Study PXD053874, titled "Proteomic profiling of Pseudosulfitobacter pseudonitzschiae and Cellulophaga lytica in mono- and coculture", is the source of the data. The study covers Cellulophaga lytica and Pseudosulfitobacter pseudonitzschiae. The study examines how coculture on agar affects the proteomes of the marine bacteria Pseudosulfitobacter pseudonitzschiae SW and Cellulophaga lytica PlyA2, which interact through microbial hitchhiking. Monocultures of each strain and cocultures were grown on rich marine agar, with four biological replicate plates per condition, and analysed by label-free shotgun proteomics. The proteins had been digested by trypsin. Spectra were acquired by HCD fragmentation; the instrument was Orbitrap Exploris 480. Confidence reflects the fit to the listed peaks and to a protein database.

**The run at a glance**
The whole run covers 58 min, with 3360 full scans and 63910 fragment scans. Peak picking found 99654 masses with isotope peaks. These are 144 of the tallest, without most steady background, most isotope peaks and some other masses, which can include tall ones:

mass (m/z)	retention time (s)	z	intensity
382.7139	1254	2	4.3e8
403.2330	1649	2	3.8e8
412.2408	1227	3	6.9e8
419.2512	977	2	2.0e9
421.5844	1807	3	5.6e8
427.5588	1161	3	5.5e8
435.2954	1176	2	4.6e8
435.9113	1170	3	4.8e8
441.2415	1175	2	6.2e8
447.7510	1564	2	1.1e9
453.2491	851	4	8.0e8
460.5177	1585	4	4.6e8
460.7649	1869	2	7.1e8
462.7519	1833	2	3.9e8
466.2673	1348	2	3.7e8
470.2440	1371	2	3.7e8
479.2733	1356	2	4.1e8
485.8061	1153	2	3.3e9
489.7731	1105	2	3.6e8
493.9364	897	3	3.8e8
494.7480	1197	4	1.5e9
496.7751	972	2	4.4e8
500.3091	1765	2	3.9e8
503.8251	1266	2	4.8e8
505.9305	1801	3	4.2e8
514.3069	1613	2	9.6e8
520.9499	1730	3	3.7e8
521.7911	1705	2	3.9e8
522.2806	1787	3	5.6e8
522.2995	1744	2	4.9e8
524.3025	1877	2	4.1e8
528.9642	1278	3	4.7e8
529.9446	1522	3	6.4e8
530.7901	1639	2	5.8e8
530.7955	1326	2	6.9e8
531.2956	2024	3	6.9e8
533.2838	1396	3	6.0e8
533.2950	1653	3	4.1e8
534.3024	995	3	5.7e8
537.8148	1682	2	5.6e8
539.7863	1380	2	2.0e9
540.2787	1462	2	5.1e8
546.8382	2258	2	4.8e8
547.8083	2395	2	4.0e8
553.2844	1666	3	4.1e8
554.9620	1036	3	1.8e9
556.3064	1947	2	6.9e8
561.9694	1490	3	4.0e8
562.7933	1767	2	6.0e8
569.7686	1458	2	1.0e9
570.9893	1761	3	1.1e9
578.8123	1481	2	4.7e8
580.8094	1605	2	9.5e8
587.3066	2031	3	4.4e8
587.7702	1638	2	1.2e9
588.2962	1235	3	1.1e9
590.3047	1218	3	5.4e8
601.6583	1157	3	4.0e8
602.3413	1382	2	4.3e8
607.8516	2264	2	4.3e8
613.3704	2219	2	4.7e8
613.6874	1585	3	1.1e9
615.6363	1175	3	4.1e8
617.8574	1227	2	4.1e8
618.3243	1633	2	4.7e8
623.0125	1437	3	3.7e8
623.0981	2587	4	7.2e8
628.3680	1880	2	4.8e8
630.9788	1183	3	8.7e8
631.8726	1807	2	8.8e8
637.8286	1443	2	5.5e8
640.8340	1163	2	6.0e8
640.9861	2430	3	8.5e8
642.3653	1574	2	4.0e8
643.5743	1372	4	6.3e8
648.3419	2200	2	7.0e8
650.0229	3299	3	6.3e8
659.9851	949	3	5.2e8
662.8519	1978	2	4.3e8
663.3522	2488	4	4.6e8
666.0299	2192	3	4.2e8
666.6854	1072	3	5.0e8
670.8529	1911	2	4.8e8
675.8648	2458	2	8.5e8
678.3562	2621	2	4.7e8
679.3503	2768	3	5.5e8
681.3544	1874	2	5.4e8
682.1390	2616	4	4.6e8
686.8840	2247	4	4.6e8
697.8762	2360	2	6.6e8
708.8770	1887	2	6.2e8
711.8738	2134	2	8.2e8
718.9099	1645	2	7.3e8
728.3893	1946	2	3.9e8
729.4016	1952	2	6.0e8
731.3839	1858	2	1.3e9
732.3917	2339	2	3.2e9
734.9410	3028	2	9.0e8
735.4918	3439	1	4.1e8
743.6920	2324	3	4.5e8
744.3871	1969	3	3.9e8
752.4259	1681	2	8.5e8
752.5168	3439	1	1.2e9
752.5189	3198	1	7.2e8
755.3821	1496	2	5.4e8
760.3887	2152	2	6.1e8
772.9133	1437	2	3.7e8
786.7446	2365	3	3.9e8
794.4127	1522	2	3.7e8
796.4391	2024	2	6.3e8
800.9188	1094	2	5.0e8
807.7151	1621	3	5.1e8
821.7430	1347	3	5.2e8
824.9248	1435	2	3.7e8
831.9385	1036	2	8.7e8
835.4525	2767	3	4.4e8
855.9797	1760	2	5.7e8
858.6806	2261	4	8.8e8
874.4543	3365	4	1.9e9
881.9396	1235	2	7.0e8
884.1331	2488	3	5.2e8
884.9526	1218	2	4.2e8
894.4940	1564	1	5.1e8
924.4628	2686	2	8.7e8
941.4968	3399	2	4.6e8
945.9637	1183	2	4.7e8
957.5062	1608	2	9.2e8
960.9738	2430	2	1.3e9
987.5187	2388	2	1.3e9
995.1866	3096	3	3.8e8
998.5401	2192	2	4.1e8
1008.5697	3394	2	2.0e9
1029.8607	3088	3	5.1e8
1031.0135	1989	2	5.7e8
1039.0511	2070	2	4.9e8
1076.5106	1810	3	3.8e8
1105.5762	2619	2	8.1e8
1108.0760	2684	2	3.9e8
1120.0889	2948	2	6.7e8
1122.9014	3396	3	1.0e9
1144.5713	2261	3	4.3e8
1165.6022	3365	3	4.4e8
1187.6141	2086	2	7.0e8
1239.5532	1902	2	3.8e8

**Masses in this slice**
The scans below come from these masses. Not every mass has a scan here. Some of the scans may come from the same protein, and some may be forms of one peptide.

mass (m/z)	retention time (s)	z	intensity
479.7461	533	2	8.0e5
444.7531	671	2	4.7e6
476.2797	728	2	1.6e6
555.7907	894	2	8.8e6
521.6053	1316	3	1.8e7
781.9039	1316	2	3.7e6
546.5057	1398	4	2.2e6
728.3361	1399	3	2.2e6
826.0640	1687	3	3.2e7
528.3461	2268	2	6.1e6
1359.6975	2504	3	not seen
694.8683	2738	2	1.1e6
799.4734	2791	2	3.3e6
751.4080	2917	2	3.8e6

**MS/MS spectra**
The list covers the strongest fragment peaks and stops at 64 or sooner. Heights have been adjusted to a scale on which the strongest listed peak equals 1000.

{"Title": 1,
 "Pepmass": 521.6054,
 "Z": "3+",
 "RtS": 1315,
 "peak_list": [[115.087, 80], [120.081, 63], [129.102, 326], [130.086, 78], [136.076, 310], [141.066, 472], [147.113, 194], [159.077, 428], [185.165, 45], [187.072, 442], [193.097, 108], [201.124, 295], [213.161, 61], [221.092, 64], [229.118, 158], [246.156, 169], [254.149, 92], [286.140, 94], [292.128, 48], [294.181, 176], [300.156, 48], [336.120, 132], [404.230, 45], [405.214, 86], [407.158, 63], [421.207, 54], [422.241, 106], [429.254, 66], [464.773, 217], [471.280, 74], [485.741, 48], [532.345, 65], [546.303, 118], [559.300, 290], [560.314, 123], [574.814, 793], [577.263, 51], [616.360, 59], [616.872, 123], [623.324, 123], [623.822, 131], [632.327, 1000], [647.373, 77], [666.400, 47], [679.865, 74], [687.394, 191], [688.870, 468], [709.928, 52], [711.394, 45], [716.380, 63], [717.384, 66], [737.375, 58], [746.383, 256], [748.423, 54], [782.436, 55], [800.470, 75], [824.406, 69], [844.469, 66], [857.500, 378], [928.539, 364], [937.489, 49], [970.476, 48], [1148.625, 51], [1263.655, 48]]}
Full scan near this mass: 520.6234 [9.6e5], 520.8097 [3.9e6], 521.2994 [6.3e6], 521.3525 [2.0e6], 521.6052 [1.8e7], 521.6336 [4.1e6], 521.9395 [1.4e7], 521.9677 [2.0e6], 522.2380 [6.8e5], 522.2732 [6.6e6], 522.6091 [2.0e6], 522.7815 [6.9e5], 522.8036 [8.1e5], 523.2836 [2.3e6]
Peak annotations: 147.113 y1+ +K | 294.181 y2+ +F | 422.241 y3+ +Q | 559.300 y4+ +H | 687.394 y5+ +K | 857.500 y7+ +GL | 429.254 y7++ | 928.539 y8+ +A | 464.773 y8++ | 546.303 y9++ +Y | 1148.625 y10+ +G | 574.814 y10++ | 1263.655 y11+ +D | 632.327 y11++ | 688.870 y12++ +L | 746.383 y13++ +D | 187.072 b2+ +AD | 300.156 b3+ +L | 129.102 y1-H2O+ | 130.086 y1-NH3+ | 404.230 y3-H2O+ | 405.214 y3-NH3+ | 623.324 y11-H2O++ | 679.865 y12-H2O++ | 737.375 y13-H2O++ | 159.077 a2+ | 193.097 internal-GY-CO | 201.124 internal-DL-CO | 221.092 internal-GY | 229.118 internal-DL | 286.140 internal-LDG | 292.128 internal-GYA | 336.120 internal-DGY | 407.158 internal-DGYA | 120.081 F immonium | 136.076 Y immonium | 623.822 y11-H2O++ isotope
Rank 1: ADLDGYAGLKHQFK
P(correct): 99%

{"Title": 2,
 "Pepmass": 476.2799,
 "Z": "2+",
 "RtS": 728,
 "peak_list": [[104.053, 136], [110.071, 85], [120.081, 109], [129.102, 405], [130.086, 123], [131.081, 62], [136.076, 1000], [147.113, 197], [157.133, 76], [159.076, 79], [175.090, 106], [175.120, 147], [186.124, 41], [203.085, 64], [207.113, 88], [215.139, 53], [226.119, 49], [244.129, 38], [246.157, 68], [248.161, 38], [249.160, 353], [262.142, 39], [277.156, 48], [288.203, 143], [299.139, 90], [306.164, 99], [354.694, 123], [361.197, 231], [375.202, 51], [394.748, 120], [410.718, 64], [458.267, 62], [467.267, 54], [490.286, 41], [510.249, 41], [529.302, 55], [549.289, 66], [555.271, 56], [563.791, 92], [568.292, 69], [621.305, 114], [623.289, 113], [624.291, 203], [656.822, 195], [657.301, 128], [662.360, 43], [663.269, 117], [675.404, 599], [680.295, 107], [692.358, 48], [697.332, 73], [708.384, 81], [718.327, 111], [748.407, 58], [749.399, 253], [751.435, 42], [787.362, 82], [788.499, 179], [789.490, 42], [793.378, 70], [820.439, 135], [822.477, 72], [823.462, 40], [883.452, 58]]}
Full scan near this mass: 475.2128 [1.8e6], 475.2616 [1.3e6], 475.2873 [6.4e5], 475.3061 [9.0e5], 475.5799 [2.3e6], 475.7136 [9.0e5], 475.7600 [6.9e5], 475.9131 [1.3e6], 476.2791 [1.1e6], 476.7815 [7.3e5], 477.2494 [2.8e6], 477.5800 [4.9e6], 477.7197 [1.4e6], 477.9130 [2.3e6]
Peak annotations: 147.113 y1+ +K | 490.286 y4+ +ETL | 675.404 y6+ +GK | 788.499 y7+ +L | 394.748 y7++ | 277.156 b2+ +YL | 692.358 b6+ | 129.102 y1-H2O+ | 130.086 y1-NH3+ | 249.160 a2+ | 467.267 precursor-H2O++ | 136.076 Y immonium
Rank 1: YLGKETLK
P(correct): 99%

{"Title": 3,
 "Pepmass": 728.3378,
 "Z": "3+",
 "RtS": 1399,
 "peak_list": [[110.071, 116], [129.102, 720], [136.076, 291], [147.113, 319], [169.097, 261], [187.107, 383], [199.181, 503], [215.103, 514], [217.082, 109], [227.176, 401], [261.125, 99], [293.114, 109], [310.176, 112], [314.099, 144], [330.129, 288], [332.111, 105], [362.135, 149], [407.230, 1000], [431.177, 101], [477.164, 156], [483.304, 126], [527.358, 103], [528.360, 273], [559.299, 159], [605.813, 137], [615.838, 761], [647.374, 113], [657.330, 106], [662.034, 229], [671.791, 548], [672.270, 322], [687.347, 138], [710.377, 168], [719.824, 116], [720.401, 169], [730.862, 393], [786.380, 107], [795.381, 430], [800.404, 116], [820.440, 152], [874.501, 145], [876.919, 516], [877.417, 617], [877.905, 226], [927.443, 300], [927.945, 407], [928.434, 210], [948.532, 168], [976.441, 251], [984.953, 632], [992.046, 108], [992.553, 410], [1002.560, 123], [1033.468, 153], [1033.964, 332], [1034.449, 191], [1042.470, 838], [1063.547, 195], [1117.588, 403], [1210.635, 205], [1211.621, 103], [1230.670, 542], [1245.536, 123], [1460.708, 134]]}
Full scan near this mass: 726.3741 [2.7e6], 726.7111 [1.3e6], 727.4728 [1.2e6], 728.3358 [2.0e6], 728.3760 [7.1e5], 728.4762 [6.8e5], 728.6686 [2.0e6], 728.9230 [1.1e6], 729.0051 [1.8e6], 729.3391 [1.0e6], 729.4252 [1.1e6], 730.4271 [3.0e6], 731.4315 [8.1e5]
Peak annotations: 147.113 y1+ +K | 310.176 y2+ +Y | 407.230 y3+ +P | 820.440 y7+ | 948.532 y8+ +K | 1063.547 y9+ +D | 1210.635 y10+ +F | 605.813 y10++ | 687.347 y11++ +Y | 1460.708 y12+ +S | 730.862 y12++ | 795.381 y13++ +E | 876.919 y14++ +Y | 927.443 y15++ +T | 984.953 y16++ +D | 1042.470 y17++ +D | 215.103 b2+ +VD | 330.129 b3+ +D | 431.177 b4+ +T | 129.102 y1-H2O+ | 786.380 y13-H2O++ | 976.441 y16-NH3++ | 1033.468 y17-H2O++ | 1033.964 y17-NH3++ | 187.107 a2+ | 217.082 internal-DT | 261.125 internal-PY | 293.114 internal-YE | 314.099 internal-DDT-H2O | 332.111 internal-DDT | 136.076 Y immonium | 877.417 y14++ isotope | 927.945 y15++ isotope
Rank 1: VDDTYESYFDKNNGKPYK
P(correct): 99%

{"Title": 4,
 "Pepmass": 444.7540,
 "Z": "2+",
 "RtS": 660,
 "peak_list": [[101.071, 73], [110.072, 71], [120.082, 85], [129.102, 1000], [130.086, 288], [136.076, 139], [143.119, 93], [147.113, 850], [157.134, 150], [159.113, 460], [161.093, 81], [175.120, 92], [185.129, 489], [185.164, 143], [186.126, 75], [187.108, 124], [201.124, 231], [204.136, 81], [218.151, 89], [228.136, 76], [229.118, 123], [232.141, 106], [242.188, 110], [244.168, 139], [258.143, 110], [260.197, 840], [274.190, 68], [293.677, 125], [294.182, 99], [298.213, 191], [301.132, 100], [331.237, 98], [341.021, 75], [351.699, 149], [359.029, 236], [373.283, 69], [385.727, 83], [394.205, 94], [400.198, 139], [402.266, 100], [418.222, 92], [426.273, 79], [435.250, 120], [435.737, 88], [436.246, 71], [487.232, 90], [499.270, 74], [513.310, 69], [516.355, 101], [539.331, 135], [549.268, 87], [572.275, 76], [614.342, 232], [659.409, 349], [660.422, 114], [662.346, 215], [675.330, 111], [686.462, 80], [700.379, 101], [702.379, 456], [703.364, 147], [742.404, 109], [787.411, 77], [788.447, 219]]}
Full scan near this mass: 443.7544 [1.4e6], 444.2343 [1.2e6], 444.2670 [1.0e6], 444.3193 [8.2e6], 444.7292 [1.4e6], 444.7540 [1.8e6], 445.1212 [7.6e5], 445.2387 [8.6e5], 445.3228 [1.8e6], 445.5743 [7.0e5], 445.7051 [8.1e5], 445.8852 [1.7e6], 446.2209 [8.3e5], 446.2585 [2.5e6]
Peak annotations: 147.113 y1+ +K | 204.136 y2+ +G | 402.266 y4+ +VV | 539.331 y5+ +H | 351.699 y6++ +Y | 187.108 b2+ +SV | 487.232 b4+ +YH | 129.102 y1-H2O+ | 130.086 y1-NH3+ | 159.113 a2+ | 400.198 internal-VYH | 110.072 H immonium | 136.076 Y immonium
Rank 1: SVYHVVGK
P(correct): 70%

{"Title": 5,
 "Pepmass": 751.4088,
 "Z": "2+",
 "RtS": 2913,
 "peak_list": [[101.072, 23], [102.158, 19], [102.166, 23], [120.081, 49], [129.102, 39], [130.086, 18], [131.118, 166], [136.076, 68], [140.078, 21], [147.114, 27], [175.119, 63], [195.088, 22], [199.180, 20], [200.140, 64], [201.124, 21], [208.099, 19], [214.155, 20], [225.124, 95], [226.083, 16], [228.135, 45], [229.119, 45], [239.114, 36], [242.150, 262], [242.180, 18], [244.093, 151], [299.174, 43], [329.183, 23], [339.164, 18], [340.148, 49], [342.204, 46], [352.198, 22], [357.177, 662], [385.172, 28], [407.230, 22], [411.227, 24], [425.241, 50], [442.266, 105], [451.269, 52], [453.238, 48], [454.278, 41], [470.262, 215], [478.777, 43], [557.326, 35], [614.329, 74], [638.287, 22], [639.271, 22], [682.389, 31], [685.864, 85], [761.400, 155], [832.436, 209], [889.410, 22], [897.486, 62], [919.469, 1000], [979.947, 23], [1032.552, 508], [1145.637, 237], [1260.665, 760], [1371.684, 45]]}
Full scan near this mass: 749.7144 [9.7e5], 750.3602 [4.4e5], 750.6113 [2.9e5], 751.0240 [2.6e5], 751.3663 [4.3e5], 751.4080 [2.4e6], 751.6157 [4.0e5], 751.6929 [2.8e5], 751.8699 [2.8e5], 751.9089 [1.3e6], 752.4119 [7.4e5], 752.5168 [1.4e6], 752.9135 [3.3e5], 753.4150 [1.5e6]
Peak annotations: 175.119 y1+ +R | 451.269 y3+ +YL | 614.329 y4+ +Y | 761.400 y5+ +F | 832.436 y6+ +A | 919.469 y7+ +S | 1032.552 y8+ +I | 1145.637 y9+ +L | 1260.665 y10+ +D | 242.150 b2+ +IQ | 357.177 b3+ +D | 470.262 b4+ +L | 685.864 y11-H2O++ | 225.124 b2-NH3+ | 339.164 b3-H2O+ | 340.148 b3-NH3+ | 453.238 b4-NH3+ | 214.155 a2+ | 329.183 a3+ | 442.266 a4+ | 201.124 internal-IS | 229.119 internal-DL | 244.093 internal-QD | 342.204 internal-DLI | 101.072 Q immonium | 120.081 F immonium | 136.076 Y immonium
Rank 1: IQDLISAFYYLR
P(correct): 99%

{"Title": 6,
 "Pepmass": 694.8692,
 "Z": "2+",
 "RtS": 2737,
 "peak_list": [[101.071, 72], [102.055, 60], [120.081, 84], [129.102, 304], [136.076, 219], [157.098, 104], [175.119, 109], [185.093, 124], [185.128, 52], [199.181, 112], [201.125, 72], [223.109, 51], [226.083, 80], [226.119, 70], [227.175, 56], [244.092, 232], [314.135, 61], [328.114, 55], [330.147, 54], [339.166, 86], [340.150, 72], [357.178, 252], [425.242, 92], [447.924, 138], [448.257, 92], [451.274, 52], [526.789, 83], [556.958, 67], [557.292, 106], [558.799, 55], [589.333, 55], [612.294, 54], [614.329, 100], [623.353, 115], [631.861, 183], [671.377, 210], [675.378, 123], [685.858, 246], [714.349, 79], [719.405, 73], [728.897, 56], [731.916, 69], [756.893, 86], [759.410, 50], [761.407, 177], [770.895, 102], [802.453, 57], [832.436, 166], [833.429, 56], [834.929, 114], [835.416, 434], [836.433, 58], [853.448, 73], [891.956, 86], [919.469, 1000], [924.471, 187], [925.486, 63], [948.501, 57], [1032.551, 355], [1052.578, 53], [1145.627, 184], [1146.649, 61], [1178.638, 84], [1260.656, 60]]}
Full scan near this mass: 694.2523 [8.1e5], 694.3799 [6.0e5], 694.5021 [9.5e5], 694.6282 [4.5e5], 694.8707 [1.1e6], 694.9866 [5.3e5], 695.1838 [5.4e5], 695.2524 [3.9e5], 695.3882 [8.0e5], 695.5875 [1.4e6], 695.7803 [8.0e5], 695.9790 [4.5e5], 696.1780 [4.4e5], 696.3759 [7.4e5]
Against scan 5, the neutral mass is about 113.08 Da lighter. Recurring here: scan 5's y3+, y4+, y5+, y6+, y7+, y8+, y9+ and y10+. Moved by the same mass: scan 5's b3+ to 244.092 (b2+ here), b4+ to 357.178 (b3+ here).
Peak annotations: 175.119 y1+ +R | 451.274 y3+ +YL | 614.329 y4+ +Y | 761.407 y5+ +F | 832.436 y6+ +A | 919.469 y7+ +S | 1032.551 y8+ +I | 1145.627 y9+ +L | 1260.656 y10+ +D | 244.092 b2+ +QD | 357.178 b3+ +L | 557.292 b5+ +IS | 226.083 b2-H2O+ | 339.166 b3-H2O+ | 340.150 b3-NH3+ | 101.071 a1+ | 685.858 precursor-H2O++ | 199.181 internal-LI-CO | 201.125 internal-IS | 227.175 internal-LI | 120.081 F immonium | 136.076 Y immonium
Rank 1: QDLISAFYYLR
P(correct): 99%

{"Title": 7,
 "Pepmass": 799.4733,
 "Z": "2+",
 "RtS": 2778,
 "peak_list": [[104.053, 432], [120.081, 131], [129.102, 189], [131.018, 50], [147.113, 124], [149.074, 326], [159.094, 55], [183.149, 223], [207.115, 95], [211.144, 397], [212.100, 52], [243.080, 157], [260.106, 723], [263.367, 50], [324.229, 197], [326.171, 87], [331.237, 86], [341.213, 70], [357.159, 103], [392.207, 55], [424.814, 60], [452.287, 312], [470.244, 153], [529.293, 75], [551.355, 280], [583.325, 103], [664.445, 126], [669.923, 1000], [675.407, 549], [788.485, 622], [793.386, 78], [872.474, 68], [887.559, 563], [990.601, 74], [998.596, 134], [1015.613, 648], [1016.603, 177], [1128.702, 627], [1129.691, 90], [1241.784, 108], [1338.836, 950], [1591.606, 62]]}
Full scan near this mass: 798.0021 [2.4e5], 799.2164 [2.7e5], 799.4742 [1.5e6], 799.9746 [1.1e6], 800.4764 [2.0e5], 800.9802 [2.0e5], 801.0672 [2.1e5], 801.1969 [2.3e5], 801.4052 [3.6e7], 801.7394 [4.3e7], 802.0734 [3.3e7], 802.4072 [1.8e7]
Peak annotations: 147.113 y1+ +K | 331.237 y3+ +AI | 675.407 y7+ | 788.485 y8+ +I | 887.559 y9+ +V | 1015.613 y10+ +Q | 1128.702 y11+ +L | 1241.784 y12+ +L | 1338.836 y13+ +P | 669.923 y13++ | 260.106 b2+ +MQ | 357.159 b3+ +P | 470.244 b4+ +L | 583.325 b5+ +L | 129.102 y1-H2O+ | 998.596 y10-NH3+ | 243.080 b2-NH3+ | 183.149 internal-PL-CO | 211.144 internal-PL | 324.229 internal-PLL | 452.287 internal-QPLL | 551.355 internal-PLLQV | 104.053 M immonium
Rank 1: MQPLLQVIGSSIAIK
P(correct): 99%

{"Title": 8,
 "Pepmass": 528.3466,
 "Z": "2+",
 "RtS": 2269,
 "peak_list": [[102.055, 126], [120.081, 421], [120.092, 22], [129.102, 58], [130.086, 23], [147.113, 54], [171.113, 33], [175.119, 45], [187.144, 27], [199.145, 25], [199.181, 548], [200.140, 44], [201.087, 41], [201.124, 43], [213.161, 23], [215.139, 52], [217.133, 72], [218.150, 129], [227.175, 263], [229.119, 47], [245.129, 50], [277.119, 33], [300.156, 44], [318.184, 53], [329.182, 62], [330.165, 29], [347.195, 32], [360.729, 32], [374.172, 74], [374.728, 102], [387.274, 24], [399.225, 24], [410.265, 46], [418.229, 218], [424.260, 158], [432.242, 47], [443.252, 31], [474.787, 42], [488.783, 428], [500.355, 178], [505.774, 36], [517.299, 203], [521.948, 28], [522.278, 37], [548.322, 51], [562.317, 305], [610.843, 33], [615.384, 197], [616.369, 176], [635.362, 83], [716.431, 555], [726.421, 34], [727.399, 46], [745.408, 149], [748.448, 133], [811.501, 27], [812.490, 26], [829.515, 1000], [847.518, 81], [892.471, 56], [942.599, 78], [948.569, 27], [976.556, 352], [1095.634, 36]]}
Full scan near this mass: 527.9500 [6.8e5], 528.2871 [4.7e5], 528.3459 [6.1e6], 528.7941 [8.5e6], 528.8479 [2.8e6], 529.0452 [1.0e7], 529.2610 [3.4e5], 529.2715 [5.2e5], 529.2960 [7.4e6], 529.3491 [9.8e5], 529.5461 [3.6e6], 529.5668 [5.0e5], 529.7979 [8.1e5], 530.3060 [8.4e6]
Peak annotations: 175.119 y1+ +R | 387.274 y3+ +IV | 500.355 y4+ +I | 615.384 y5+ +D | 716.431 y6+ +T | 829.515 y7+ +I | 942.599 y8+ +I | 227.175 b2+ +LI | 811.501 y7-H2O+ | 812.490 y7-NH3+ | 199.181 a2+ | 330.165 internal-ITD | 443.252 internal-IITD
Rank 1: LIITDIIVR
P(correct): 99%
Likely co-fragmented peptide: LHREVIVEFPFEVVAEAK, 4+, precursor 528.79. Ions: 147.113 y1+ | 218.150 y2+ | 347.195 y3+ | 418.229 y4+ | 517.299 y5+ | 616.369 y6+ | 635.362 b5+ | 745.408 y7+ | 748.448 b6+ | 847.518 b7+ | 976.556 b8+

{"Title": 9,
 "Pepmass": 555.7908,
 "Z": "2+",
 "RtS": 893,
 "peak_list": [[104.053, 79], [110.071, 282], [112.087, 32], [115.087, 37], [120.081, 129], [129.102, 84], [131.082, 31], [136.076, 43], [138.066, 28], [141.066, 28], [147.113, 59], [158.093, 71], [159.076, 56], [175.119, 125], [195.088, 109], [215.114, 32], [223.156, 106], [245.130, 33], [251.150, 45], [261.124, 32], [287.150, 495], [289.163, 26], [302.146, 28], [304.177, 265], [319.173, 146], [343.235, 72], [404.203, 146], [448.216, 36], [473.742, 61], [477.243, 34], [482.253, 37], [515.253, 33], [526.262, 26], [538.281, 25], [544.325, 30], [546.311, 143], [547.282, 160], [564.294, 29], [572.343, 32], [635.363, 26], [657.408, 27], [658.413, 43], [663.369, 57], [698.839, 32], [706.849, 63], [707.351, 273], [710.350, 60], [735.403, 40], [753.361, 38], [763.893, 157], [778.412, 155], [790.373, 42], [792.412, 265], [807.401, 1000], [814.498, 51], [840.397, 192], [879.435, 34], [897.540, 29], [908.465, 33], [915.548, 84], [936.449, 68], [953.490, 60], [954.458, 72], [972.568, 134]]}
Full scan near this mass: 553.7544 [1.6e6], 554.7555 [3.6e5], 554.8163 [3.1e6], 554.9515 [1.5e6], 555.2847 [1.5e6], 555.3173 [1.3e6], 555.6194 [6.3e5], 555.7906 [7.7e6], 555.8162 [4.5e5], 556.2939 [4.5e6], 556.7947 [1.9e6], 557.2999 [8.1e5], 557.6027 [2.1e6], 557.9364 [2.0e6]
Peak annotations: 175.119 y1+ +R | 319.173 y3+ +SG | 448.216 y4+ +E | 547.282 y5+ +V | 710.350 y6+ +Y | 807.401 y7+ +P | 404.203 y7++ | 482.253 y8++ +R | 304.177 b2+ +FR | 564.294 b4+ +PY | 663.369 b5+ +V | 792.412 b6+ +E | 879.435 b7+ +S | 936.449 b8+ +G | 158.093 y1-NH3+ | 215.114 y2-NH3+ | 302.146 y3-NH3+ | 790.373 y7-NH3+ | 473.742 y8-NH3++ | 287.150 b2-NH3+ | 635.363 a5+ | 908.465 a8+ | 261.124 internal-PY | 112.087 R-NH3 immonium | 120.081 F immonium | 136.076 Y immonium
Rank 1: FRPYVESGR
P(correct): 99%

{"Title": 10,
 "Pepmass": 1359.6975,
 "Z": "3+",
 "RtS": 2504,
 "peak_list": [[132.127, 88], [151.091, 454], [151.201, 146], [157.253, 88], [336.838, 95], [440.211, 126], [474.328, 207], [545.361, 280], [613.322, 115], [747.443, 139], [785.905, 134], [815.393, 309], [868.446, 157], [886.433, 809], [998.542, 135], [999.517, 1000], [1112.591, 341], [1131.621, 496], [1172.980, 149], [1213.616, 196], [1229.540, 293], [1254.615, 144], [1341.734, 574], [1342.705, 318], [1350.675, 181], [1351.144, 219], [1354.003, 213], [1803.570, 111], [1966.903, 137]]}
Peak annotations: none
Rank 1: no confident match

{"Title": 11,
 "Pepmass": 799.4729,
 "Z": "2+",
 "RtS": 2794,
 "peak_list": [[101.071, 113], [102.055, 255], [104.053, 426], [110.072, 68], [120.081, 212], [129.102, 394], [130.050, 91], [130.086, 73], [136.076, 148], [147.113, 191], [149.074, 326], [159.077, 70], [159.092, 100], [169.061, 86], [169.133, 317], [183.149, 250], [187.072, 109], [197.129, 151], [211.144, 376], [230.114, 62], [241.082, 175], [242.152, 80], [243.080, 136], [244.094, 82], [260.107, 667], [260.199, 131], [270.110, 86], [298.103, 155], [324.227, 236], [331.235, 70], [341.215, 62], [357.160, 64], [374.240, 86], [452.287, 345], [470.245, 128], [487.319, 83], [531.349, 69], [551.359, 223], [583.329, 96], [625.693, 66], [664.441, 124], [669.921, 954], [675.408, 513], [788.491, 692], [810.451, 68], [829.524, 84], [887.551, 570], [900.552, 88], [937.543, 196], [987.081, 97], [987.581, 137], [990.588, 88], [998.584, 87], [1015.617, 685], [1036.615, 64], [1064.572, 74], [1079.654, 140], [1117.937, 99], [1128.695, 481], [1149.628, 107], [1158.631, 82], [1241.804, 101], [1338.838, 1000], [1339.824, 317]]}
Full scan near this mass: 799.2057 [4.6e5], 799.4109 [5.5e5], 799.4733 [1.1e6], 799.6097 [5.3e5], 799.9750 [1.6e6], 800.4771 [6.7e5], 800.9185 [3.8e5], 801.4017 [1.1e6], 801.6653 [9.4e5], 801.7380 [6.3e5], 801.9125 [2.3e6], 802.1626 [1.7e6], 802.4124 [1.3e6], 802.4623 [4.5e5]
Same precursor as scan 7 and at about the same time. Shared peaks include scan 7's y3+, y7+, y8+, y9+, y10+, y11+, y13+ and y13++.
Peak annotations: 147.113 y1+ +K | 260.199 y2+ +I | 331.235 y3+ +A | 531.349 y5+ +SI | 675.408 y7+ +GS | 788.491 y8+ +I | 887.551 y9+ +V | 1015.617 y10+ +Q | 1128.695 y11+ +L | 1338.838 y13+ +PL | 669.921 y13++ | 260.107 b2+ +MQ | 357.160 b3+ +P | 470.245 b4+ +L | 583.329 b5+ +L | 810.451 b7+ +QV | 129.102 y1-H2O+ | 130.086 y1-NH3+ | 998.584 y10-NH3+ | 243.080 b2-NH3+ | 183.149 internal-PL-CO | 211.144 internal-PL | 242.152 internal-LQ | 324.227 internal-PLL | 452.287 internal-QPLL | 551.359 internal-PLLQV | 664.441 internal-PLLQVI | 101.071 Q immonium | 104.053 M immonium
Rank 1: MQPLLQVIGSSIAIK
P(correct): 99%

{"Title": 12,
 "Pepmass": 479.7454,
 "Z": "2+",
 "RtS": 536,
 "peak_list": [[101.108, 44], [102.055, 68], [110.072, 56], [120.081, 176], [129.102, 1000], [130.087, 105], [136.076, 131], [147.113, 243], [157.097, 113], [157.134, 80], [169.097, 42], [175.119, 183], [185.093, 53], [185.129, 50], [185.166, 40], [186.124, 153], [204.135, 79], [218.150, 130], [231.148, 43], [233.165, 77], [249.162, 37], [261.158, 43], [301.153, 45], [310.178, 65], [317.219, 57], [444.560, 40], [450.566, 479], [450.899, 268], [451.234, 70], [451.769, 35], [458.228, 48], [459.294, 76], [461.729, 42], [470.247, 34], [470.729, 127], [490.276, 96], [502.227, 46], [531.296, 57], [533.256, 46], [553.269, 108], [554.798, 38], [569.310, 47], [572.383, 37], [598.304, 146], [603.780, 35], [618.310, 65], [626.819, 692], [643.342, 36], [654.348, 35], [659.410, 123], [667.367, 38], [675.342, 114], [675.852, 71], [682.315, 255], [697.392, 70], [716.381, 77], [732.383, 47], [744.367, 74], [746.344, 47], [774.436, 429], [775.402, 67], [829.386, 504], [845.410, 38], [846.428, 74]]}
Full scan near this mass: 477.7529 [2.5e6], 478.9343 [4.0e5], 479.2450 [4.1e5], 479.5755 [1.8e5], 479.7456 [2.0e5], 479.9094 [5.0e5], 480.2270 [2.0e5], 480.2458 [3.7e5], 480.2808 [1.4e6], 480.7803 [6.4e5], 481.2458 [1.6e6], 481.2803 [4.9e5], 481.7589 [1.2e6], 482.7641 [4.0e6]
Peak annotations: none
Rank 1: no peptide assigned
Several fragments fit a peptide of similar m/z: GKDSIAAVAK, 2+, precursor 480.28. Ions: 147.113 y1+ | 186.124 b2+ | 218.150 y2+ | 301.153 b3+ | 317.219 y3+ | 459.294 y5+ | 643.342 b7+ | 659.410 y7+ | 774.436 y8+

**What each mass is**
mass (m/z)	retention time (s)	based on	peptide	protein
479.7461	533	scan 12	not assigned	-
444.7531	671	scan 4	SVYHVVGK (uncertain)	ATP-dependent exonuclease (F0REV2), if the peptide is right
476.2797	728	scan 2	YLGKETLK	ATP-dependent exonuclease (F0REV2)
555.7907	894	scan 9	FRPYVESGR	ATP-dependent exonuclease (F0REV2)
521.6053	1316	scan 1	ADLDGYAGLKHQFK	ATP-dependent exonuclease (F0REV2)
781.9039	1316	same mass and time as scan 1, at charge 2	ADLDGYAGLKHQFK	ATP-dependent exonuclease (F0REV2)
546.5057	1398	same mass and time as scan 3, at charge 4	VDDTYESYFDKNNGKPYK	ATP-dependent exonuclease (F0REV2)
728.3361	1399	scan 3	VDDTYESYFDKNNGKPYK	ATP-dependent exonuclease (F0REV2)
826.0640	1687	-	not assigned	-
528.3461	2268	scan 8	LIITDIIVR	DUF1795 domain-containing protein (F0RDC1)
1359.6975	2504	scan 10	not assigned	-
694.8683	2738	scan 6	QDLISAFYYLR	ATP-dependent exonuclease (F0REV2)
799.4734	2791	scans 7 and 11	MQPLLQVIGSSIAIK	DUF1795 domain-containing protein (F0RDC1)
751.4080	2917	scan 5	IQDLISAFYYLR	ATP-dependent exonuclease (F0REV2)

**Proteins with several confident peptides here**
- Scans 1, 2, 3, 5, 6 and 9: 6 peptides of ATP-dependent exonuclease (Celly_1078, F0REV2). These scans cover residues 78-95, 139-150, 182-189, 200-208 and 242-255 of its 259 residues. Scan 4 may belong here too.
- Scans 7, 8 and 11: 2 peptides of DUF1795 domain-containing protein (Celly_3046, F0RDC1). These scans cover residues 134-142 and 151-165 of its 165 residues.